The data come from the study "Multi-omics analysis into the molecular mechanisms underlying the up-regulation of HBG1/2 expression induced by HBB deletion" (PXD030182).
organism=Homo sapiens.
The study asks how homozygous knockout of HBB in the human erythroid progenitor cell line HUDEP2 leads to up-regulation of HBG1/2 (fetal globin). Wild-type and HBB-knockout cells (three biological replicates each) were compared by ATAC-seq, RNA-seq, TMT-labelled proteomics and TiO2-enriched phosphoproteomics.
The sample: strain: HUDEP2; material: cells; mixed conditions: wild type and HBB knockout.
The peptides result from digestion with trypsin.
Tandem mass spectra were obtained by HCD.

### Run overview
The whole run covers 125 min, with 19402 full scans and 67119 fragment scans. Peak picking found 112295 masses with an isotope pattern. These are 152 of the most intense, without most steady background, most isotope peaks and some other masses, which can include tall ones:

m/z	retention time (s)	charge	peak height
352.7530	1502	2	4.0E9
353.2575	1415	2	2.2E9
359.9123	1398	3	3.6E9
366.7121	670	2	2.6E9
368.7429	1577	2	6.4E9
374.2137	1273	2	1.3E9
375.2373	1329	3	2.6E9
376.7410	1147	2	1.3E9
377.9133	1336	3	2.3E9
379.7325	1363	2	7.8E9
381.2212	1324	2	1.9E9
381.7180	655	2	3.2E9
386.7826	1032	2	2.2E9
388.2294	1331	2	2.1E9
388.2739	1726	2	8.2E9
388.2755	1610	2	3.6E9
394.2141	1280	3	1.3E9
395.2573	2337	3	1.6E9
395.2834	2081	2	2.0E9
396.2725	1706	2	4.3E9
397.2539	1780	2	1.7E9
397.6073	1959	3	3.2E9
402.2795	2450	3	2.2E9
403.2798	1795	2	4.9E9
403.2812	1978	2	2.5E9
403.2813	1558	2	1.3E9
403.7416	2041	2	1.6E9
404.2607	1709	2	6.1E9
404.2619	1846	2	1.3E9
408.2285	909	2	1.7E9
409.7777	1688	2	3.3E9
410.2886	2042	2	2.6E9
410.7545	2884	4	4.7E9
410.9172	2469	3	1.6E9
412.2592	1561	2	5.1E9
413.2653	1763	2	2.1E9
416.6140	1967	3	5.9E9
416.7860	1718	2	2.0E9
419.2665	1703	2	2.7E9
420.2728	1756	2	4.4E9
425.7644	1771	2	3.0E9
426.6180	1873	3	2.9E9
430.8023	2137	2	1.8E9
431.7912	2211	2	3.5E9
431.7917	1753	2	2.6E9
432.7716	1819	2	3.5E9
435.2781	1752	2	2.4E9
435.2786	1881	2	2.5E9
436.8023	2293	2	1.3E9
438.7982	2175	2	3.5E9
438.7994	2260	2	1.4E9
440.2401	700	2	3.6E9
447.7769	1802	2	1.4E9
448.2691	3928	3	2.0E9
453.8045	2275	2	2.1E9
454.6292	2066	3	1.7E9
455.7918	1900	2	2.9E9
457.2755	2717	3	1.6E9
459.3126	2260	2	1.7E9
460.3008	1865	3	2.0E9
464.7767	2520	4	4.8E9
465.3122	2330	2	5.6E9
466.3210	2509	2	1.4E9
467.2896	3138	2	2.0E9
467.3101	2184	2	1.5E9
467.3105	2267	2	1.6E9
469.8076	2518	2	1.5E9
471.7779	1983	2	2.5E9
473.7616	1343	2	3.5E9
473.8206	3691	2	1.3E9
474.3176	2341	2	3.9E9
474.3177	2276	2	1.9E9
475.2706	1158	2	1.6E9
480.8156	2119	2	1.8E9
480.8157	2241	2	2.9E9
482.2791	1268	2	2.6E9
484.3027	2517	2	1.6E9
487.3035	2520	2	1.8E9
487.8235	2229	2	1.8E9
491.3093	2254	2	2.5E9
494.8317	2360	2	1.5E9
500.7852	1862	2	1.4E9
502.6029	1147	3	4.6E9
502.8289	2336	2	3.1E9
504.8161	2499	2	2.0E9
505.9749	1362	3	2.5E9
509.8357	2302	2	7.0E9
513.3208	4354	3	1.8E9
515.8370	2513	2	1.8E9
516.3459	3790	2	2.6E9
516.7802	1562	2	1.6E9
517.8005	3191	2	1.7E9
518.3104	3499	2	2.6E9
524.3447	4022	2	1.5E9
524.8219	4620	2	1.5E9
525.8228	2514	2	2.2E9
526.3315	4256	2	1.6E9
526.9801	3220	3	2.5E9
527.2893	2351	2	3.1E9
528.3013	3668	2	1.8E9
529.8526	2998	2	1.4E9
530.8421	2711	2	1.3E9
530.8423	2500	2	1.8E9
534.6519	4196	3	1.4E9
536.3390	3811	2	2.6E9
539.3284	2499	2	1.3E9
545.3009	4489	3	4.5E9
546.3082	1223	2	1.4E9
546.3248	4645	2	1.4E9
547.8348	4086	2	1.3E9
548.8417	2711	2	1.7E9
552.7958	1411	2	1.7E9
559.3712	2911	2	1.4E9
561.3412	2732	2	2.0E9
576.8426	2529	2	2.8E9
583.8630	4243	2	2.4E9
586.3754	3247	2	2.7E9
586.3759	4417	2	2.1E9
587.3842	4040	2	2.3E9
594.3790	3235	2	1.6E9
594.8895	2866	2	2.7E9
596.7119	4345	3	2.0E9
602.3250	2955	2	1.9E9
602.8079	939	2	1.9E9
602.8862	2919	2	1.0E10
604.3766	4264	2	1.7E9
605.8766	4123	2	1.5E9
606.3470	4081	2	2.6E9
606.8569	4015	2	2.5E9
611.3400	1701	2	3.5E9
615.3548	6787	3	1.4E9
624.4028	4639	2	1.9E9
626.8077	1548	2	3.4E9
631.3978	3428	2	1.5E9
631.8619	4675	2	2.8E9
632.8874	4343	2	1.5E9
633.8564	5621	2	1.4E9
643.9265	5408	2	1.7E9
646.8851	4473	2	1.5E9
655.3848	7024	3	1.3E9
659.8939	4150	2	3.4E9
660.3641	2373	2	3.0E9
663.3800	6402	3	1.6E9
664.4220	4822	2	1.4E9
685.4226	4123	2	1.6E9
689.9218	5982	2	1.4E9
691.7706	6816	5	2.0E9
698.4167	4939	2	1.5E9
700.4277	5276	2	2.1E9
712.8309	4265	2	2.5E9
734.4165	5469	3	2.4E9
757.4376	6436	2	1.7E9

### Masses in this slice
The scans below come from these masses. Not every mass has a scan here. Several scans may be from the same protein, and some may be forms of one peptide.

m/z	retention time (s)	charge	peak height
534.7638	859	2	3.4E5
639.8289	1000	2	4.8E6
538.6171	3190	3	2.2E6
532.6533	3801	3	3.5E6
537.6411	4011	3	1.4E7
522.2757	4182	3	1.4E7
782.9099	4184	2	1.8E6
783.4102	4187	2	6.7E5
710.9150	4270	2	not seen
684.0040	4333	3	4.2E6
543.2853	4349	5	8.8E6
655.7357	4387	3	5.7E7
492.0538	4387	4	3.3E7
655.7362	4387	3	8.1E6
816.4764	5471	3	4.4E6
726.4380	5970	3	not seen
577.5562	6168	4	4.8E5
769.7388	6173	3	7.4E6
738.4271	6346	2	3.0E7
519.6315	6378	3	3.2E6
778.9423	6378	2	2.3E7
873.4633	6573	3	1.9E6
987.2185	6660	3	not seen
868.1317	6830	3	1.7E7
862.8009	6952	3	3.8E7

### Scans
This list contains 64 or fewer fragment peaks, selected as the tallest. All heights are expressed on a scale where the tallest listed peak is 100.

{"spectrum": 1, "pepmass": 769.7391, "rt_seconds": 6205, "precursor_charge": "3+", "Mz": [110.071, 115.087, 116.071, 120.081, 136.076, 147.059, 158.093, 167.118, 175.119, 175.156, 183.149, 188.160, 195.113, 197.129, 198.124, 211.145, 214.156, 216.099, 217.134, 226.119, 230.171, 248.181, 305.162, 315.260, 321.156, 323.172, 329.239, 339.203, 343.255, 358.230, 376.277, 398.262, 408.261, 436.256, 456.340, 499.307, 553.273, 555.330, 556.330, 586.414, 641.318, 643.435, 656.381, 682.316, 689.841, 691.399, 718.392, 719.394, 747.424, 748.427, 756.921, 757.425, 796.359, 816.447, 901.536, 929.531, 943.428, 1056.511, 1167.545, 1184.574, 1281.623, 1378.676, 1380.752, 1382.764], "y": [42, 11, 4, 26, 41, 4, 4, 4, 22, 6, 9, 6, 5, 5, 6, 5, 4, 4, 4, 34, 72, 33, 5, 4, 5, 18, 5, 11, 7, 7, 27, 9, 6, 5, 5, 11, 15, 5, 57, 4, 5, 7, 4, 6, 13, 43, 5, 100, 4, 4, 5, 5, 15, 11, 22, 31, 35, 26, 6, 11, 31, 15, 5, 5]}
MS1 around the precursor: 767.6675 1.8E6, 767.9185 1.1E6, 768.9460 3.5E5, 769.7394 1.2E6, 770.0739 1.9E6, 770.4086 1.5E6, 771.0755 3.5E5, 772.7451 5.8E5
Interpretation: (+229.16)-PATGYPLPPQIFNESQYR [confident, 99%]
Fragment matches: 719.394 b5, 230.171 tag ion, 556.330 b4, 691.399 a5, 136.076 imm(Y), 943.428 y7, 226.119 int PQ, 929.531 b7, 1281.623 y10, 120.081 imm(F), 1056.511 y8, 175.119 y1, 901.536 a7, 323.172 int PPQ, 1378.676 y11, 796.359 y6, 553.273 y4, 689.841 y11²⁺, 1184.574 y9, 499.307 b3, 339.203 int PQI, 816.447 b6, 398.262 b2, 183.149 int PL-CO, 682.316 y5, 1167.545 y9-NH3, 198.124 int PQ-CO, 436.256 int LPPQ, 195.113 int PP, 641.318 y10²⁺, 321.156 y2-NH3, 211.145 int PL, 216.099 int SQ, 167.118 int PP-CO, 158.093 y1-NH3

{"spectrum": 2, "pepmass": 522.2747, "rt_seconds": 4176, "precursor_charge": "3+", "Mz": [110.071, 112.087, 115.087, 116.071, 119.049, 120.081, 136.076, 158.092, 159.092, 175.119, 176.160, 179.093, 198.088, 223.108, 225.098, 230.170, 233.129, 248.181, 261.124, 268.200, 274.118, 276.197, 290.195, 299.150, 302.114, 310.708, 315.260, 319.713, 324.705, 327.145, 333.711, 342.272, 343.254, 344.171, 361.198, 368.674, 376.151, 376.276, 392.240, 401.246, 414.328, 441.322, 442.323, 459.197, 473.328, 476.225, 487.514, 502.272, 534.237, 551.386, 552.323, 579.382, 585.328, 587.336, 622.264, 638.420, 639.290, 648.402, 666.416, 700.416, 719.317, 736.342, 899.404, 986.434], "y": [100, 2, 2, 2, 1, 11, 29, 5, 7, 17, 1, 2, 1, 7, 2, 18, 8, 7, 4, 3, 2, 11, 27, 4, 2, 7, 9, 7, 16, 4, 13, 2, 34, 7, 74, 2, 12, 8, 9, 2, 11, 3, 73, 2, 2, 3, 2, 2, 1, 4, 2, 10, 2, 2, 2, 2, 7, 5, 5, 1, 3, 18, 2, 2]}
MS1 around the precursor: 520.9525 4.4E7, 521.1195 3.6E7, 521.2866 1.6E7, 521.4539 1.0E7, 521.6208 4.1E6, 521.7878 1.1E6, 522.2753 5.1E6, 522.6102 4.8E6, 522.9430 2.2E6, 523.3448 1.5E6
Interpretation: (+229.16)-LVHSYPYDWR [confident, 99%]
Fragment matches: 110.071 imm(H), 361.198 y2, 442.323 b2, 343.254 b1, 136.076 imm(Y), 290.195 b3²⁺, 230.170 tag ion, 736.342 y5, 175.119 y1, 324.705 b4-H2O²⁺, 333.711 b4²⁺, 376.151 int PYD, 414.328 a2, 579.382 b3, 315.260 a1, 233.129 int YP-CO, 639.290 y4, 159.092 imm(W), 344.171 y2-NH3, 648.402 b4-H2O, 666.416 b4, 158.092 y1-NH3, 551.386 a3, 261.124 int YP, 476.225 y3, 719.317 y5-NH3, 274.118 int DW-CO, 225.098 int HS, 368.674 y5²⁺, 112.087 imm(R-NH3), 638.420 a4, 302.114 int DW, 986.434 y7, 899.404 y6, 622.264 y4-NH3, 459.197 y3-NH3

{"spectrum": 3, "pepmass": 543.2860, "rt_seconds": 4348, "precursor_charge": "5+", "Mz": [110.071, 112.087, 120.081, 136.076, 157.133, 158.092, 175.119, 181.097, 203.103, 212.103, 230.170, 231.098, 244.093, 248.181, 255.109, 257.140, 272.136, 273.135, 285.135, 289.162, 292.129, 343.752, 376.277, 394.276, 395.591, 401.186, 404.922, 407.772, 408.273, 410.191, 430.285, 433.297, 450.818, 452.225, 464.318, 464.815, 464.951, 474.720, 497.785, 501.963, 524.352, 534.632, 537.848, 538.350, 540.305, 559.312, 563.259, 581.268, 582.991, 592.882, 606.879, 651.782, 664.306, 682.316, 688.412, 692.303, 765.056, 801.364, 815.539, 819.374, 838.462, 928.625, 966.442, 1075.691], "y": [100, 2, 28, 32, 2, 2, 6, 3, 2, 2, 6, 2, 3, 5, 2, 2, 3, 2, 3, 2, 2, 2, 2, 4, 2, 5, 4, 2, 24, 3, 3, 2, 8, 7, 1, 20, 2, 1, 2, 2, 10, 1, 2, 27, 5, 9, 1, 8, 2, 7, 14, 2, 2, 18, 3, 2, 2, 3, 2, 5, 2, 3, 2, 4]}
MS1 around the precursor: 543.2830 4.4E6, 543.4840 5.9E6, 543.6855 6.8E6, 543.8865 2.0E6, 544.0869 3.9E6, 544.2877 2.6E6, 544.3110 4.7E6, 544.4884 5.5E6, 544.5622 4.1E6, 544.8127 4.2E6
Interpretation: (+229.16)-K(+229.16)VELFHYQDGAFHTEYNR [confident, 99%]
Fragment matches: 110.071 imm(H), 136.076 imm(Y), 120.081 imm(F), 538.350 b5²⁺, 408.273 b3²⁺, 464.815 b4²⁺, 682.316 y5, 606.879 b6²⁺, 559.312 b10³⁺, 581.268 y4, 452.225 y3, 175.119 y1, 230.170 tag ion, 819.374 y6, 540.305 b9³⁺, 401.186 y6-H2O²⁺, 404.922 b6³⁺, 1075.691 b5, 928.625 b4, 244.093 int QD, 410.191 y6²⁺, 688.412 b7²⁺, 272.136 y2-NH3, 801.364 y6-H2O, 285.135 int FH, 815.539 b3, 582.991 b11³⁺, 501.963 b8³⁺, 203.103 int TE-CO, 112.087 imm(R-NH3), 838.462 b10²⁺, 231.098 int TE, 664.306 y5-H2O, 289.162 y2, 257.140 int FH-CO, 966.442 y7, 343.752 b2²⁺, 292.129 int YQ, 158.092 y1-NH3, 474.720 y7-H2O²⁺, 563.259 y4-H2O

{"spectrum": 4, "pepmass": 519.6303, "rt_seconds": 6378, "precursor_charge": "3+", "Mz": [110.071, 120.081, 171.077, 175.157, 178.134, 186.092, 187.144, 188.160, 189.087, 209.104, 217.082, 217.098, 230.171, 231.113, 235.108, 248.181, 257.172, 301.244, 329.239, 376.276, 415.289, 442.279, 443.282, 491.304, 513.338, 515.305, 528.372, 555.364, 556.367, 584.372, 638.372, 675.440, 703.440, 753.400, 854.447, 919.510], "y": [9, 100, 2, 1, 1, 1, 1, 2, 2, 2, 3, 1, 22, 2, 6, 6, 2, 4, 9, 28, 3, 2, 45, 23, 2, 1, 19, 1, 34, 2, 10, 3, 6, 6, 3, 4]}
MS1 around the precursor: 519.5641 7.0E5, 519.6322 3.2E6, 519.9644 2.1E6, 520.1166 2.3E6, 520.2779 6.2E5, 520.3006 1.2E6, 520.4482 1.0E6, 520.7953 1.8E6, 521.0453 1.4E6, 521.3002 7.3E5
Interpretation: (+229.16)-VNLFTDFDK(+229.16) [confident, 99%]
Fragment matches: 120.081 imm(F), 443.282 b2, 556.367 b3, 376.276 y1, 491.304 y2, 230.171 tag ion, 528.372 a3, 638.372 y3, 329.239 b1, 753.400 y4, 703.440 b4, 301.244 a1, 919.510 b6, 854.447 y5, 675.440 a4, 415.289 a2, 217.082 int TD, 189.087 int TD-CO

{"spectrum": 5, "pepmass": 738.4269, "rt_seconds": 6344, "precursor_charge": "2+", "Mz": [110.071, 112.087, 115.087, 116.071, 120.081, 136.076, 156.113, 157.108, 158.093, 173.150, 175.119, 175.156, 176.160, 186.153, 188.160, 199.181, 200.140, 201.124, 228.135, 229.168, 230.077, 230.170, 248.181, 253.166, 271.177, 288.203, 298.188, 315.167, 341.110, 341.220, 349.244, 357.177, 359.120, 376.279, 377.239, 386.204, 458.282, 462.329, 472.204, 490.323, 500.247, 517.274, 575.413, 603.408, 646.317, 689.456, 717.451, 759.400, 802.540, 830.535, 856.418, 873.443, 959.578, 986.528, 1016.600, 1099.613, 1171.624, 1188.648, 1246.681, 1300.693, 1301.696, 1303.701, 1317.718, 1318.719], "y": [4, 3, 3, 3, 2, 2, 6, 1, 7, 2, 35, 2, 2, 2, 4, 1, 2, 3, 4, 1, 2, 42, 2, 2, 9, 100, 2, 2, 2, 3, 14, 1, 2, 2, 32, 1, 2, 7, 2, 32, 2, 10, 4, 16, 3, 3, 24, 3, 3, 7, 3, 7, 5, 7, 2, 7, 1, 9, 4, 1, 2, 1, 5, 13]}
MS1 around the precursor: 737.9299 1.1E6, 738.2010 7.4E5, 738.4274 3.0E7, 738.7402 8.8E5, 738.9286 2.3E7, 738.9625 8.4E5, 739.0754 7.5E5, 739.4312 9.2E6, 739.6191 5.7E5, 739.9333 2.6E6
Interpretation: (+229.16)-FLINLEGGDIR [confident, 99%]
Fragment matches: 288.203 y2, 230.170 tag ion, 175.119 y1, 377.239 b1, 490.323 b2, 717.451 b4, 603.408 b3, 349.244 a1, 517.274 y5, 271.177 y2-NH3, 1188.648 b9, 462.329 a2, 830.535 b5, 1099.613 y10, 986.528 y9, 158.093 y1-NH3, 873.443 y8, 959.578 b6, 228.135 int IN, 575.413 a3, 341.220 int LIN, 759.400 y7, 112.087 imm(R-NH3), 856.418 y8-NH3, 802.540 a5, 646.317 y6, 689.456 a4, 120.081 imm(F), 200.140 int IN-CO, 359.120 int EGGD, 230.077 int GGD, 500.247 y5-NH3, 1016.600 b7, 386.204 y3-NH3, 1171.624 b9-NH3, 357.177 int NLE, 157.108 y1-H2O

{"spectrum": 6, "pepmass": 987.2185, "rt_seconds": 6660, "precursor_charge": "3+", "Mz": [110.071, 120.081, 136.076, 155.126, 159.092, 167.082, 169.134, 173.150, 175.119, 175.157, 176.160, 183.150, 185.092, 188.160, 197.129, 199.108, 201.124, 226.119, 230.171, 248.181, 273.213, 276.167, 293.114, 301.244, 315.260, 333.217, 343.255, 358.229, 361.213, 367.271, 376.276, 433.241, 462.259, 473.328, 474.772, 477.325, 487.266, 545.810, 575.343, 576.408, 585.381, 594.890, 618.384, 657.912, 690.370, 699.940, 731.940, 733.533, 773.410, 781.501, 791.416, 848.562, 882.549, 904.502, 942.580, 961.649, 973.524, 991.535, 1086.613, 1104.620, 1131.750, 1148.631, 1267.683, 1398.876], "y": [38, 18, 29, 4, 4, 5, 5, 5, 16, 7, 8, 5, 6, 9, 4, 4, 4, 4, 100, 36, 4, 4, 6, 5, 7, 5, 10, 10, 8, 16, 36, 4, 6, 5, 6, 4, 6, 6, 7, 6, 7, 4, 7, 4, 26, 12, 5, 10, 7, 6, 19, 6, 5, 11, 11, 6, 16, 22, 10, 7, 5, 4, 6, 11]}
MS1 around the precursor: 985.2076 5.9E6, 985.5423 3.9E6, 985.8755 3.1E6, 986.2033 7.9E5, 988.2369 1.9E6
Interpretation: (+229.16)-MTLDTLSIYETPSM(+15.99)GLLDK(+229.16)K(+229.16) [confident, 99%]
Fragment matches: 230.171 tag ion, 376.276 y1, 136.076 imm(Y), 690.370 b4, 991.535 b7, 791.416 b5, 367.271 y2²⁺, 973.524 b7-H2O, 699.940 y9-CH4SO²⁺, 904.502 b6, 1398.876 y9-CH4SO, 1086.613 b8-H2O, 733.533 y2, 361.213 b1, 575.343 b3, 1104.620 b8, 773.410 b5-H2O, 961.649 y4, 1267.683 b9, 462.259 b2, 848.562 y3, 1131.750 y6, 731.940 y9²⁺, 333.217 a1

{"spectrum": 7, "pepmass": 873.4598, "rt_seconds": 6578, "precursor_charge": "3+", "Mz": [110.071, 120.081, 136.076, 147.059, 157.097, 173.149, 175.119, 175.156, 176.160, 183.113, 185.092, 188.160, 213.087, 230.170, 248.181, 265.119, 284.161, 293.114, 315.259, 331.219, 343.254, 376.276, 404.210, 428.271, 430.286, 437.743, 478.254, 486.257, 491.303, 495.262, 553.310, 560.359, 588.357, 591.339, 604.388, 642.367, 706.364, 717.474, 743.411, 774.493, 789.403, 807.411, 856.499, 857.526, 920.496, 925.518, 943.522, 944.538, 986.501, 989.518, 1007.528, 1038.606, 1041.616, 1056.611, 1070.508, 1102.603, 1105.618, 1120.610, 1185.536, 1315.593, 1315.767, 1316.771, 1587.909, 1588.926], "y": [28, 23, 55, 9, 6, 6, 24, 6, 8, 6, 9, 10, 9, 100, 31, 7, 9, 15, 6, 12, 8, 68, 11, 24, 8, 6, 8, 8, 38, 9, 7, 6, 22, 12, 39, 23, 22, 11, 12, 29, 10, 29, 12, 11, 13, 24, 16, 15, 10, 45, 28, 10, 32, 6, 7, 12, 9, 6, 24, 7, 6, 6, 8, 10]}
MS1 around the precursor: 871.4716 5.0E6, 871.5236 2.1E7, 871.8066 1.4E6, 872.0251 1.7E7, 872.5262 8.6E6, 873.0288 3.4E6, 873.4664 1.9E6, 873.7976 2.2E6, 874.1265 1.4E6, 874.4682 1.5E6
Interpretation: (+229.16)-M(+15.99)TLDTLSIYETPSM(+15.99)GLLDK(+229.16) [confident, 98%]
Fragment matches: 230.170 tag ion, 376.276 y1, 136.076 imm(Y), 989.518 b7-H2O, 604.388 y3, 491.303 y2, 1041.616 y8-CH4SO, 807.411 b5, 774.493 y5, 1007.528 b7, 642.367 b4-CH4SO, 706.364 b4, 920.496 b6, 743.411 b5-CH4SO, 856.499 b6-CH4SO, 591.339 b3, 1102.603 b8-H2O, 857.526 y6-CH4SO, 717.474 y4, 789.403 b5-H2O, 1105.618 y8, 478.254 b2, 553.310 y8²⁺, 1120.610 b8, 1056.611 b8-CH4SO

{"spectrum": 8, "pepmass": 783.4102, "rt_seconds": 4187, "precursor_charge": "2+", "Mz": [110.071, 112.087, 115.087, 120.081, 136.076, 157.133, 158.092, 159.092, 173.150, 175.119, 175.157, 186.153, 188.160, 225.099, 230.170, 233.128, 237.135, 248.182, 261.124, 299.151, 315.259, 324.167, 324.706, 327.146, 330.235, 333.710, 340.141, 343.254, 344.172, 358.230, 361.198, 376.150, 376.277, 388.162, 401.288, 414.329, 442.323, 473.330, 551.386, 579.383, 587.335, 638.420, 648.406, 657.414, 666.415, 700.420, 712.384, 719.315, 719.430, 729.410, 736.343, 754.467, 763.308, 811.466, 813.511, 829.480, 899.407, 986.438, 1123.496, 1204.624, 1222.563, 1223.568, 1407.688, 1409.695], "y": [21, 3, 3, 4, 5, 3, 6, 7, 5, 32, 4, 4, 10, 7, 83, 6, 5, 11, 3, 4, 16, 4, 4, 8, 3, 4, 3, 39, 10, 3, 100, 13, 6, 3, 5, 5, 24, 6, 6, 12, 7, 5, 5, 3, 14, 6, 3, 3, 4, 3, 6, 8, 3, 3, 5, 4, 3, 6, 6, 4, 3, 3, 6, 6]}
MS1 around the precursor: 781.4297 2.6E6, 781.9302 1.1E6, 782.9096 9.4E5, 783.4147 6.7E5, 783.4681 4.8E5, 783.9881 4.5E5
Interpretation: (+229.16)-LVHSYPYDWR selected as M+1 [confident, 99%]
Fragment matches: 361.198 y2, 230.170 tag ion, 343.254 b1, 175.119 y1, 442.323 b2, 110.071 imm(H), 315.259 a1, 666.415 b4, 376.150 int PYD, 579.383 b3, 344.172 y2-NH3, 159.092 imm(W), 225.099 int HS, 736.343 y5, 986.438 y7, 1123.496 y8, 158.092 y1-NH3, 551.386 a3, 233.128 int YP-CO, 638.420 a4, 414.329 a2, 237.135 int VH, 136.076 imm(Y), 648.406 b4-H2O, 829.480 b5, 324.167 int VHS, 1204.624 b8, 1223.568 y9+i, 719.315 y5-NH3, 811.466 b5-H2O, 899.407 y6, 388.162 int HSY, 1222.563 y9, 112.087 imm(R-NH3), 261.124 int YP

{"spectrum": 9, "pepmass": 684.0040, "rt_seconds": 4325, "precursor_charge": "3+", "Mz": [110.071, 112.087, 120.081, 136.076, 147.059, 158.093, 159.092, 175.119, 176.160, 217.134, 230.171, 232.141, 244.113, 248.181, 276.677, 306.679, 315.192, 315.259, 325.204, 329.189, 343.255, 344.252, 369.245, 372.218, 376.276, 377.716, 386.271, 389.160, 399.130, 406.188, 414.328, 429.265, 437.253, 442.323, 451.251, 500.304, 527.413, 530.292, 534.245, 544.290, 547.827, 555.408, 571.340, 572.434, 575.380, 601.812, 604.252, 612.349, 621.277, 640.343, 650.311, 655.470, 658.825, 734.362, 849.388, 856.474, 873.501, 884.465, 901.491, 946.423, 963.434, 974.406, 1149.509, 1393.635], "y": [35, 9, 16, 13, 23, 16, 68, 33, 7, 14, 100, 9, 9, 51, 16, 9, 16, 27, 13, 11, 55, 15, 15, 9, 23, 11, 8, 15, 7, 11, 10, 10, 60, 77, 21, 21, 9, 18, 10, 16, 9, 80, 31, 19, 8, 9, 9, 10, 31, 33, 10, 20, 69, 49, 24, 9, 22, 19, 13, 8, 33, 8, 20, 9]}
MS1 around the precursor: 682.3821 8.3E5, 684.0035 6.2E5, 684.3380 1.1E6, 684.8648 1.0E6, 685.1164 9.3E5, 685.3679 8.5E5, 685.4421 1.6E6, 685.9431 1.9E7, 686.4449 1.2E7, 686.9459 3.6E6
Interpretation: [+229.1629]-RPC[+71.0371]PFWNDISQC[+71.0371]GR [fairly confident, 90%]
Fragment matches: 230.171 tag ion, 658.825 b8²⁺, 159.092 imm(W), 734.362 y6, 963.434 y8, 175.119 y1, 640.343 b3-NH3, 621.277 y5, 849.388 y7, 873.501 a5, 451.251 b5²⁺, 1149.509 y9, 884.465 b5-NH3, 120.081 imm(F), 158.093 y1-NH3, 544.290 b6²⁺, 389.160 y3-NH3, 901.491 b5, 329.189 b3²⁺, 406.188 y3, 377.716 b4²⁺, 534.245 y4, 650.311 b8-NH3²⁺, 232.141 y2, 1393.635 y11, 112.087 imm(R-NH3), 604.252 y5-NH3, 386.271 b1

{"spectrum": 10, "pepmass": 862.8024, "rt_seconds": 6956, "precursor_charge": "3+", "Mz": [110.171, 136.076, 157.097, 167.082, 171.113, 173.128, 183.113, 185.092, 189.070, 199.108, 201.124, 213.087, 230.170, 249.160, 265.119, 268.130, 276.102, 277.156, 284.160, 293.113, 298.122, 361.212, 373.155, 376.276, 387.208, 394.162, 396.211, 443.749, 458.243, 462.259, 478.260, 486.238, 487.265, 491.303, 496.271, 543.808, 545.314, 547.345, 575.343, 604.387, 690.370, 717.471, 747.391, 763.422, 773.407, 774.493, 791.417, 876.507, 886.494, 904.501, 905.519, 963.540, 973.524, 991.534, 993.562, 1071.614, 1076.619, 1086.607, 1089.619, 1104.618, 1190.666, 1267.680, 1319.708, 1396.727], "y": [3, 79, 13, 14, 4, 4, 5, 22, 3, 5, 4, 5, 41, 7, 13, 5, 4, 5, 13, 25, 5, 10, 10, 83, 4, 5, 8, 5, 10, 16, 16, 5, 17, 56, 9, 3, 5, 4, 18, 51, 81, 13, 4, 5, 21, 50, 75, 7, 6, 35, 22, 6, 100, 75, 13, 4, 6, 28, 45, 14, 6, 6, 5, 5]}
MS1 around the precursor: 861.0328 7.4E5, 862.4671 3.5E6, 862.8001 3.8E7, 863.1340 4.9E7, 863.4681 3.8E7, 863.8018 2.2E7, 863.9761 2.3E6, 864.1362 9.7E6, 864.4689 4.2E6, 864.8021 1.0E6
Relative to scan 7, the neutral mass is about 31.97 Da lighter. The peaks in common include that scan's y1, y2, y3, y4 and y5.
Interpretation: (+229.16)-MTLDTLSIYETPSMGLLDK(+229.16) [confident, 99%]
Fragment matches: 973.524 b7-H2O, 376.276 y1, 690.370 b4, 136.076 imm(Y), 991.534 b7, 791.417 b5, 491.303 y2, 604.387 y3, 774.493 y5, 1089.619 y8, 230.170 tag ion, 904.501 b6, 1086.607 b8-H2O, 293.113 int YE, 185.092 int PS, 773.407 b5-H2O, 575.343 b3, 462.259 b2, 1104.618 b8, 167.082 int PS-H2O, 157.097 int PS-CO, 717.471 y4, 265.119 int YE-CO, 373.155 int PSMG, 361.212 b1, 876.507 a6, 249.160 int IY-CO, 1267.680 b9, 1190.666 y9, 1076.619 a8, 886.494 b6-H2O, 963.540 a7, 183.113 int LS-H2O, 486.238 int PSMGL, 199.108 int TP, 277.156 int IY, 394.162 int YET, 763.422 a5, 1396.727 b10, 545.314 y8²⁺, 1319.708 y10, 547.345 a3, 276.102 int SMG, 201.124 int LS, 173.128 int LS-CO, 171.113 int GL, 1071.614 y8-H2O, 189.070 int MG

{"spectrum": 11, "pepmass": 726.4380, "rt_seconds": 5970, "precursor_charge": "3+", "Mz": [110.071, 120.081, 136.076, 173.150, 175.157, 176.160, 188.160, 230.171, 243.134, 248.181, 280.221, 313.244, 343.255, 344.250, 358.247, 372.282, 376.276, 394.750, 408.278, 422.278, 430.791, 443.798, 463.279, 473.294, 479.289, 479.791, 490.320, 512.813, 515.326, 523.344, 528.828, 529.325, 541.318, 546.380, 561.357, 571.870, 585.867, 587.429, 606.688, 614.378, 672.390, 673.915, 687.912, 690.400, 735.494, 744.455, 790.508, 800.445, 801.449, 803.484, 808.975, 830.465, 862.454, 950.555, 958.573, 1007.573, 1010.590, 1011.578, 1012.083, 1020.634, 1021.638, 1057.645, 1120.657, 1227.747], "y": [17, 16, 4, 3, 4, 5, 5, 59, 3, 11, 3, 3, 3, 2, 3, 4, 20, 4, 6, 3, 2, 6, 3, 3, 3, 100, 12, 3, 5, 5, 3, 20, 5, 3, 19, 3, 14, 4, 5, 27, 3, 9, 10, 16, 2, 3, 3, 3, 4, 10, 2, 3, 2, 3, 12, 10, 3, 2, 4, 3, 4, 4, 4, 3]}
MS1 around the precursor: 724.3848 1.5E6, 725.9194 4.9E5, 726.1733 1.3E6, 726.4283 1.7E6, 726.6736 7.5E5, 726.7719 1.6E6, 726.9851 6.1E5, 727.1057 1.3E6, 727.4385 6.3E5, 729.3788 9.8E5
Interpretation: (+229.16)-K(+229.16)QQDVLGFLEANK(+229.16) [confident, 99%]
Fragment matches: 479.791 b4²⁺, 230.171 tag ion, 614.378 b7²⁺, 376.276 y1, 529.325 b5²⁺, 561.357 y3, 120.081 imm(F), 690.400 y4, 585.867 b6²⁺, 958.573 b4, 490.320 y2, 803.484 y5, 687.912 b8²⁺, 1007.573 y7, 1120.657 y8, 1057.645 b5, 587.429 b1, 422.278 b3²⁺, 744.455 b9²⁺, 950.555 y6, 1227.747 b7, 358.247 b2²⁺, 672.390 y4-H2O, 243.134 int LE, 473.294 y2-NH3, 808.975 b10²⁺

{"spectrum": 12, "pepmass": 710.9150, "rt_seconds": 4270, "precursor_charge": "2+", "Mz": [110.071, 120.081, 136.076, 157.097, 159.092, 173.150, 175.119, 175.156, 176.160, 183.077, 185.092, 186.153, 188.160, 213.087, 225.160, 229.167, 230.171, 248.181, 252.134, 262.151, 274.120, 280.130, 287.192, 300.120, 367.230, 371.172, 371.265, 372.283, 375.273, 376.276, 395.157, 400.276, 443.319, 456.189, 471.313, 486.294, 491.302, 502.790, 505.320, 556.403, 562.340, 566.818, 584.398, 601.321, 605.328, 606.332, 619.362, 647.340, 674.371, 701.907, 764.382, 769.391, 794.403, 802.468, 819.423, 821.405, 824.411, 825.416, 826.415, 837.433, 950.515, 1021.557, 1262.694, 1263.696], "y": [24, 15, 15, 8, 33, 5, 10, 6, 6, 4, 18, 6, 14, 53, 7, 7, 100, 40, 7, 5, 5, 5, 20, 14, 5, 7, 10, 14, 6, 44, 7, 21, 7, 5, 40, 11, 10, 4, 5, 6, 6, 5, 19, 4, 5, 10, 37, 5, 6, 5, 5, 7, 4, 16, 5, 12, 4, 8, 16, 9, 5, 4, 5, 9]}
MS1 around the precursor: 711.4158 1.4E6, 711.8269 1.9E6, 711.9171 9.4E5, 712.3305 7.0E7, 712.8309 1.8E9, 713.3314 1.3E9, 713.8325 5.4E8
Interpretation: (+229.16)-GIALW(+31.99)GGEK(+229.16) [fairly confident, 90%]
Fragment matches: 230.171 tag ion, 376.276 y1, 471.313 b3, 619.362 y4, 159.092 imm(W), 400.276 b2, 287.192 b1, 584.398 b4, 802.468 b5, 372.283 a2, 837.433 y5, 443.319 a3, 556.403 a4, 562.340 y3, 950.515 y6, 819.423 y5-H2O, 701.907 p-H2O²⁺, 505.320 y2, 1021.557 y7

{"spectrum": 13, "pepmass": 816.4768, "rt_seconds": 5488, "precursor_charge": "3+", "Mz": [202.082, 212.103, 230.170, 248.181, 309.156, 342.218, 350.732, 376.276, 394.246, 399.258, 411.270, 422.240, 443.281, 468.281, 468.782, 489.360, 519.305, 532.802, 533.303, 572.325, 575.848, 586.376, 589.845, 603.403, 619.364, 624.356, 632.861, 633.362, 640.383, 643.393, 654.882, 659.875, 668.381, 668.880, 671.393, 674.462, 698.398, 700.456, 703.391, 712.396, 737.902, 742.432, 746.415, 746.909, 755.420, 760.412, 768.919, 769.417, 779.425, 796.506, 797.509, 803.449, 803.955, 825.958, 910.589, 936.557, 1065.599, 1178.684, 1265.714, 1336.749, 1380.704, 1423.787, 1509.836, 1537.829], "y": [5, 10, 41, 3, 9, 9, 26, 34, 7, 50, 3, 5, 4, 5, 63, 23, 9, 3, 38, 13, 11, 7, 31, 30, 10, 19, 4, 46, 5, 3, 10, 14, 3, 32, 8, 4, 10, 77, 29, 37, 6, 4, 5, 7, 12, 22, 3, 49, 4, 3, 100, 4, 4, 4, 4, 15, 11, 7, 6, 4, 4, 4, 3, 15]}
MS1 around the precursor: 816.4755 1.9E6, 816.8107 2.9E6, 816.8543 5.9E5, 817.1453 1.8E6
Interpretation: (+229.16)-SK(+229.16)FDELSASNLPPNLK(+229.16) [confident, 99%]
Fragment matches: 797.509 y5, 700.456 y4, 468.782 b4²⁺, 399.258 y5²⁺, 769.417 b10²⁺, 633.362 b7²⁺, 230.170 tag ion, 533.303 b5²⁺, 712.396 b9²⁺, 376.276 y1, 668.880 b8²⁺, 589.845 b6²⁺, 603.403 y3, 703.391 b9-H2O²⁺, 350.732 y4²⁺, 489.360 y2, 760.412 b10-H2O²⁺, 624.356 b7-H2O²⁺, 936.557 b4, 1537.829 b10, 659.875 b8-H2O²⁺, 1065.599 b5, 212.103 int PN, 309.156 int PPN, 342.218 y4-NH3²⁺, 586.376 y3-NH3, 1178.684 b6, 1265.714 b7, 202.082 int SN, 422.240 int NLPP, 1336.749 b8, 1423.787 b9, 910.589 y6, 825.958 b11²⁺, 674.462 b2, 1509.836 a10, 411.270 b3²⁺

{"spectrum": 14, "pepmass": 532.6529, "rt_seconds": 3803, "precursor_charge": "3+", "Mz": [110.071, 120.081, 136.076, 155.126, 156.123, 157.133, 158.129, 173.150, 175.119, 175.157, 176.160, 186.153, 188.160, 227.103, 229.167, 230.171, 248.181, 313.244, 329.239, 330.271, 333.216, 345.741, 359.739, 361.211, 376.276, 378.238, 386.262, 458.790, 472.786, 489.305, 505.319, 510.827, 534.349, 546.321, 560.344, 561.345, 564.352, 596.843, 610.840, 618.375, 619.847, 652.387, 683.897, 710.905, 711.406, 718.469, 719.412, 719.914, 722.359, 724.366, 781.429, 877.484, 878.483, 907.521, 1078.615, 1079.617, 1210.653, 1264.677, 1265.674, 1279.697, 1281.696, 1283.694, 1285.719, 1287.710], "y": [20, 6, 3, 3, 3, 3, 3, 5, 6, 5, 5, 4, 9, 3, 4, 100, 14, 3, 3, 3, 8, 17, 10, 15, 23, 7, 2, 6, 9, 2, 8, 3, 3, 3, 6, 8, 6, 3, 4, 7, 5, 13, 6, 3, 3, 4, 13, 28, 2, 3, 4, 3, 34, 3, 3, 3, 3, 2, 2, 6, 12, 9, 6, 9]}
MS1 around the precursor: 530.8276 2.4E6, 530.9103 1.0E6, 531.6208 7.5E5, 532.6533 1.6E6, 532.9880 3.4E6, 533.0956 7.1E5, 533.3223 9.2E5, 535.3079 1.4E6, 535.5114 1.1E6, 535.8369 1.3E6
Interpretation: (+229.16)-MK(+229.16)PEFEK(+229.16) [confident, 99%]
Fragment matches: 230.171 tag ion, 878.483 y5, 376.276 y1, 361.211 b1, 652.387 y3, 359.739 b2²⁺, 472.786 b4²⁺, 333.216 a1, 505.319 y2, 618.375 y6²⁺, 120.081 imm(F), 781.429 y4, 718.469 b2, 610.840 b6²⁺, 546.321 b5²⁺

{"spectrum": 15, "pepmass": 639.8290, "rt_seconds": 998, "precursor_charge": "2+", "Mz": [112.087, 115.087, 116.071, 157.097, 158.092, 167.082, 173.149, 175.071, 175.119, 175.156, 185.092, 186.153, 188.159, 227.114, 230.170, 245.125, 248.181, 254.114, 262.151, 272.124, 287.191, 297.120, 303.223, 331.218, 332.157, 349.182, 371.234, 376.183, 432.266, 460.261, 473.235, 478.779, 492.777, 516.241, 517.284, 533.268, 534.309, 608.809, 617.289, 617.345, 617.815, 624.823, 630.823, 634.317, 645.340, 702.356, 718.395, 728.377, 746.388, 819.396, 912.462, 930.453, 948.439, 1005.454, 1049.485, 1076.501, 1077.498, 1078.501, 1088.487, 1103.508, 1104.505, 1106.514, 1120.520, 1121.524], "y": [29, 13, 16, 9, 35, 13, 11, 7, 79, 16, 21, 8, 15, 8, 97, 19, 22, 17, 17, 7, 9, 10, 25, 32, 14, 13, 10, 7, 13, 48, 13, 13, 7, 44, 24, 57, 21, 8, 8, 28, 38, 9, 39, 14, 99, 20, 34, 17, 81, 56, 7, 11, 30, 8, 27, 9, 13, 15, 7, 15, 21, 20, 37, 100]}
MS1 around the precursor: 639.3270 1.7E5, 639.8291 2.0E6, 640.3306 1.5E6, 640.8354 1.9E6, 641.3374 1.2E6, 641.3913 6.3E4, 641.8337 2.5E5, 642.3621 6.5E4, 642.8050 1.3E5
Interpretation: (+229.16)-TEGQTPSSSR [confident, 99%]
Fragment matches: 645.340 b4, 230.170 tag ion, 746.388 b5, 175.119 y1, 533.268 y5, 819.396 y8, 460.261 b2, 516.241 y5-NH3, 630.823 p-H2O²⁺, 158.092 y1-NH3, 718.395 a5, 331.218 b1, 948.439 y9, 112.087 imm(R-NH3), 617.345 a4, 303.223 a1, 517.284 b3, 185.092 int PS, 245.125 y2-NH3, 254.114 int PSS-H2O, 728.377 b5-H2O, 262.151 y2, 634.317 y6, 332.157 y3-NH3, 349.182 y3, 432.266 a2, 167.082 int PS-H2O, 157.097 int PS-CO, 617.289 y6-NH3, 272.124 int PSS, 175.071 int SS, 912.462 b7-H2O

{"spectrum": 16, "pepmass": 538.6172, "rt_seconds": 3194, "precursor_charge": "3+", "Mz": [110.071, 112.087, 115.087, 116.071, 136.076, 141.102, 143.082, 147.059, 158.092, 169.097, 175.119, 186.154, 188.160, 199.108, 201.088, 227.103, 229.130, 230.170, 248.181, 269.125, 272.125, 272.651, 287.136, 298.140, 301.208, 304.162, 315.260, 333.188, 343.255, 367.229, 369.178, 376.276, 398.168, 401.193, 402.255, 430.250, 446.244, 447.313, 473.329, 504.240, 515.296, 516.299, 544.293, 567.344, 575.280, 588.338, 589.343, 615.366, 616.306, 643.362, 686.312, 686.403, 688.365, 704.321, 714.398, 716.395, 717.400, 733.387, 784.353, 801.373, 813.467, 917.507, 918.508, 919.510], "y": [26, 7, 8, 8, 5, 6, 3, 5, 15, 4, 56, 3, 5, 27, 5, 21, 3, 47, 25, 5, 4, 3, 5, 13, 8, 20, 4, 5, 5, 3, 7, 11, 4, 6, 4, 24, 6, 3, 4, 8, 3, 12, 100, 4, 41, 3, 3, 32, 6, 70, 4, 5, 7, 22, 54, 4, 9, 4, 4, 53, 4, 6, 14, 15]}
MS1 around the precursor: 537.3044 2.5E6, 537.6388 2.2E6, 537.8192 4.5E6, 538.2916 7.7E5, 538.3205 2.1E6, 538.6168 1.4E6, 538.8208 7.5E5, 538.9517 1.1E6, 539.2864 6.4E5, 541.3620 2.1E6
Interpretation: (+229.16)-AENVAVPEAAEER [confident, 99%]
Fragment matches: 544.293 b3, 643.362 b4, 175.119 y1, 714.398 b5, 801.373 y7, 230.170 tag ion, 575.280 y5, 615.366 a4, 199.108 int PE-CO, 430.250 b2, 704.321 y6, 227.103 int PE, 304.162 y2, 158.092 y1-NH3, 298.140 int PEA, 516.299 a3, 115.087 int AA-CO, 301.208 b1, 504.240 y4, 369.178 int PEAA, 112.087 imm(R-NH3), 401.193 y7²⁺, 686.403 a5, 287.136 y2-NH3, 201.088 int EA, 272.125 int EAA, 813.467 b6, 784.353 y7-NH3, 686.312 y6-H2O, 402.255 a2, 143.082 int AA

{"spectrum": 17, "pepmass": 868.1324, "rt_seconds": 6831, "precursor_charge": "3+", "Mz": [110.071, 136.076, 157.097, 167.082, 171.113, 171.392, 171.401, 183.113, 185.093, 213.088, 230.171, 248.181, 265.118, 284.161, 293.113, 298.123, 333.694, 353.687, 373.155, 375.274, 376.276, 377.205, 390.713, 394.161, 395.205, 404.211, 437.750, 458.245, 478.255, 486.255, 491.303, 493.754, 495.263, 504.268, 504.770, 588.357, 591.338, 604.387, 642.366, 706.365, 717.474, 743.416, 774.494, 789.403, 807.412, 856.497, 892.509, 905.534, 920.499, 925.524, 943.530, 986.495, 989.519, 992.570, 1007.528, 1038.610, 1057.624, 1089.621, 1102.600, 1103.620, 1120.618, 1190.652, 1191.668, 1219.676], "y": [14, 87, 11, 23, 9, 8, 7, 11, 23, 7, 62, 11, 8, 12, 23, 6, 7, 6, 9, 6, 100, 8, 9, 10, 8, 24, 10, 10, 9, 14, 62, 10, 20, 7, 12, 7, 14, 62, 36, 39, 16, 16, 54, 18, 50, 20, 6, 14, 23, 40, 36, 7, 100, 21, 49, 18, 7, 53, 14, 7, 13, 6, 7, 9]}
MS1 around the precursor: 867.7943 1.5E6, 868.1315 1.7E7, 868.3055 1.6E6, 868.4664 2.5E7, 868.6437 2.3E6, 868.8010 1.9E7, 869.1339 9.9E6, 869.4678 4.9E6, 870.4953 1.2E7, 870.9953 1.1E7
Relative to scan 7, this peptide measures about 15.98 Da lighter. The peaks in common include scan 7's b6, b7, b8, y1, y2, y3, y4 and y5. Moved by the same mass: that scan's y8 to 1089.621.
Interpretation: (+229.16)-M(+15.99)TLDTLSIYETPSMGLLDK(+229.16) [confident, 99%]
Fragment matches: 989.519 b7-H2O, 376.276 y1, 136.076 imm(Y), 604.387 y3, 230.171 tag ion, 491.303 y2, 774.494 y5, 1089.621 y8, 807.412 b5, 1007.528 b7, 706.365 b4, 642.366 b4-CH4SO, 943.530 b7-CH4SO, 167.082 int PS-H2O, 920.499 b6, 293.113 int YE, 185.093 int PS, 992.570 y7, 856.497 b6-CH4SO, 789.403 b5-H2O, 717.474 y4, 743.416 b5-CH4SO, 905.534 y6, 591.338 b3, 1102.600 b8-H2O, 1120.618 b8, 157.097 int PS-CO, 394.161 int YET, 1219.676 b9-CH4SO, 478.255 b2, 171.113 int GL, 373.155 int PSMG, 265.118 int YE-CO, 377.205 b1

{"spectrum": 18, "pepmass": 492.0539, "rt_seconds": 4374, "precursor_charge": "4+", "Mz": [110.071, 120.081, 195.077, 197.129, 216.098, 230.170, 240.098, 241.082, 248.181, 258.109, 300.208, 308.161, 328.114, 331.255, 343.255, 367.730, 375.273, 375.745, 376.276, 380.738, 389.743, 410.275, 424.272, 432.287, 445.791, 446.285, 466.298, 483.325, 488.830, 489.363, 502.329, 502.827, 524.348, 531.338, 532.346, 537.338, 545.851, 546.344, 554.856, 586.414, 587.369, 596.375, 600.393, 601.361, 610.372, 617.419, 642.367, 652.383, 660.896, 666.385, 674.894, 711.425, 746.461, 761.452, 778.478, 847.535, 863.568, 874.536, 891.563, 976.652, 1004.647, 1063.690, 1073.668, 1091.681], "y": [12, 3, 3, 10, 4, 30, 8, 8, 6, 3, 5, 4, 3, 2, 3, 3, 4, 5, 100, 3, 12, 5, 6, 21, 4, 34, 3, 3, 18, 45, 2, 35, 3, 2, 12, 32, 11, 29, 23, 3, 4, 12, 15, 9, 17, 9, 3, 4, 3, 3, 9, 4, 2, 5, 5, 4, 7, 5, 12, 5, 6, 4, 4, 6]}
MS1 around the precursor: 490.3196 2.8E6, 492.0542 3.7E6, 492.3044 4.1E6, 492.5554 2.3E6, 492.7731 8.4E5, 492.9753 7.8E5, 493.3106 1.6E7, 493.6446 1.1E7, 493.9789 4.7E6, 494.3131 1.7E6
Interpretation: (+229.16)-PRPPTLLSQEQIK(+229.16) [confident, 99%]
Fragment matches: 376.276 y1, 489.363 y2, 502.827 b7²⁺, 446.285 b6²⁺, 537.338 b8-H2O²⁺, 230.170 tag ion, 546.344 b8²⁺, 610.372 b9²⁺, 600.393 y3-NH3, 389.743 b5²⁺, 891.563 b6, 674.894 b10²⁺, 617.419 y3, 240.098 int QE-H2O, 863.568 a6, 1091.681 b8, 1004.647 b7, 778.478 b5, 976.652 a7, 761.452 b5-NH3, 1073.668 b8-H2O, 1063.690 a8, 216.098 int SQ, 483.325 b2, 466.298 b2-NH3, 258.109 int QE, 666.385 b10-NH3²⁺, 380.738 b5-H2O²⁺, 746.461 y4

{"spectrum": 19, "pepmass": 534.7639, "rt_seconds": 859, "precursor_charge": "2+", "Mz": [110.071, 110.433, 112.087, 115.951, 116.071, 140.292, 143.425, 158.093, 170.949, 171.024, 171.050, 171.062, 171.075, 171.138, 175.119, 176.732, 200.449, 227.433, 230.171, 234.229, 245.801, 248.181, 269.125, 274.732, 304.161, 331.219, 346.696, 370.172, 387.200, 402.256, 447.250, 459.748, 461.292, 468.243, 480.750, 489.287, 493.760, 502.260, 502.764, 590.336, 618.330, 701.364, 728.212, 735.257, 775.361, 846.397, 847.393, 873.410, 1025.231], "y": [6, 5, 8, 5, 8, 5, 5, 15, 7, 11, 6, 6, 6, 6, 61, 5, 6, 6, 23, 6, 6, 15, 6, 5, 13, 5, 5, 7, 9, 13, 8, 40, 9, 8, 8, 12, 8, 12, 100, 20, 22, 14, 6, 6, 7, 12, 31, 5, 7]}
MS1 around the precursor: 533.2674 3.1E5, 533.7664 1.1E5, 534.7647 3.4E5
Interpretation: (+229.16)-TASEM(+15.99)ER [confident, 99%]
Fragment matches: 502.764 p-CH4SO²⁺, 175.119 y1, 230.171 tag ion, 618.330 b4, 590.336 a4, 158.093 y1-NH3, 701.364 b5-CH4SO, 402.256 b2, 304.161 y2, 489.287 b3, 387.200 y3-CH4SO, 461.292 a3, 112.087 imm(R-NH3), 331.219 b1

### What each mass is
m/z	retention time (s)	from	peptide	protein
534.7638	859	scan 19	(+229.16)-TASEM(+15.99)ER	AMBRA1
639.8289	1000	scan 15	(+229.16)-TEGQTPSSSR	AMBRA1
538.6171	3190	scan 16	(+229.16)-AENVAVPEAAEER	EIF3B
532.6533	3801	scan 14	(+229.16)-MK(+229.16)PEFEK(+229.16)	PDIA5
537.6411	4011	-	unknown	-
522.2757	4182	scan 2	(+229.16)-LVHSYPYDWR	IARS2
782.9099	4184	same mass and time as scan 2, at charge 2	(+229.16)-LVHSYPYDWR	IARS2
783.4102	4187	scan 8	(+229.16)-LVHSYPYDWR selected as M+1	IARS2
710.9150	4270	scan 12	(+229.16)-GIALW(+31.99)GGEK(+229.16)	EIF3B
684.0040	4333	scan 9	[+229.1629]-RPC[+71.0371]PFWNDISQC[+71.0371]GR	ERO1A
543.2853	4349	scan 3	(+229.16)-K(+229.16)VELFHYQDGAFHTEYNR	PDIA5
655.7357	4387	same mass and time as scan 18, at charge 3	(+229.16)-PRPPTLLSQEQIK(+229.16)	EIF3B
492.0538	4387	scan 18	(+229.16)-PRPPTLLSQEQIK(+229.16)	EIF3B
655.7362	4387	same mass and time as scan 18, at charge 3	(+229.16)-PRPPTLLSQEQIK(+229.16)	EIF3B
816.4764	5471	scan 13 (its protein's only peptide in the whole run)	(+229.16)-SK(+229.16)FDELSASNLPPNLK(+229.16)	MRPL50 (rests on one peptide)
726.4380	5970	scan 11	(+229.16)-K(+229.16)QQDVLGFLEANK(+229.16)	SH3BGRL
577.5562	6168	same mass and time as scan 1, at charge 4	(+229.16)-PATGYPLPPQIFNESQYR	SH3BGRL
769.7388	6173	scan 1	(+229.16)-PATGYPLPPQIFNESQYR	SH3BGRL
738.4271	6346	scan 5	(+229.16)-FLINLEGGDIR	IARS2
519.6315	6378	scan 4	(+229.16)-VNLFTDFDK(+229.16)	EIF3B
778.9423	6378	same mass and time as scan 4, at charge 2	(+229.16)-VNLFTDFDK(+229.16)	EIF3B
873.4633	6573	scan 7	(+229.16)-M(+15.99)TLDTLSIYETPSM(+15.99)GLLDK(+229.16)	EIF3B
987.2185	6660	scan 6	(+229.16)-MTLDTLSIYETPSM(+15.99)GLLDK(+229.16)K(+229.16)	EIF3B
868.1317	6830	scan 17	(+229.16)-M(+15.99)TLDTLSIYETPSMGLLDK(+229.16)	EIF3B
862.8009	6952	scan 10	(+229.16)-MTLDTLSIYETPSMGLLDK(+229.16)	EIF3B

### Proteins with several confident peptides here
- Scans 1 and 11: 2 peptides of Adapter SH3BGRL (SH3BGRL, O75368). These scans cover residues 19-31 and 59-76 of its 114 residues.
- Scans 2, 5 and 8: 2 peptides of Isoleucine--tRNA ligase, mitochondrial (IARS2, Q9NSE4). These scans cover residues 459-468 and 960-970 of its 1012 residues.
- Scans 3 and 14: 2 peptides of Protein disulfide-isomerase A5 (PDIA5, Q14554). These scans cover residues 107-124 and 311-317 of its 519 residues.
- Scans 4, 6, 7, 10, 12, 16, 17 and 18: 6 peptides of Eukaryotic translation initiation factor 3 subunit B (EIF3B, P55884). These scans cover residues 4-16, 263-271, 356-364, 441-460 and 706-718 of its 814 residues.
- Scans 15 and 19: 2 peptides of Activating molecule in BECN1-regulated autophagy protein 1 (AMBRA1, Q9C0C7). These scans cover residues 176-182 and 622-631 of its 1298 residues.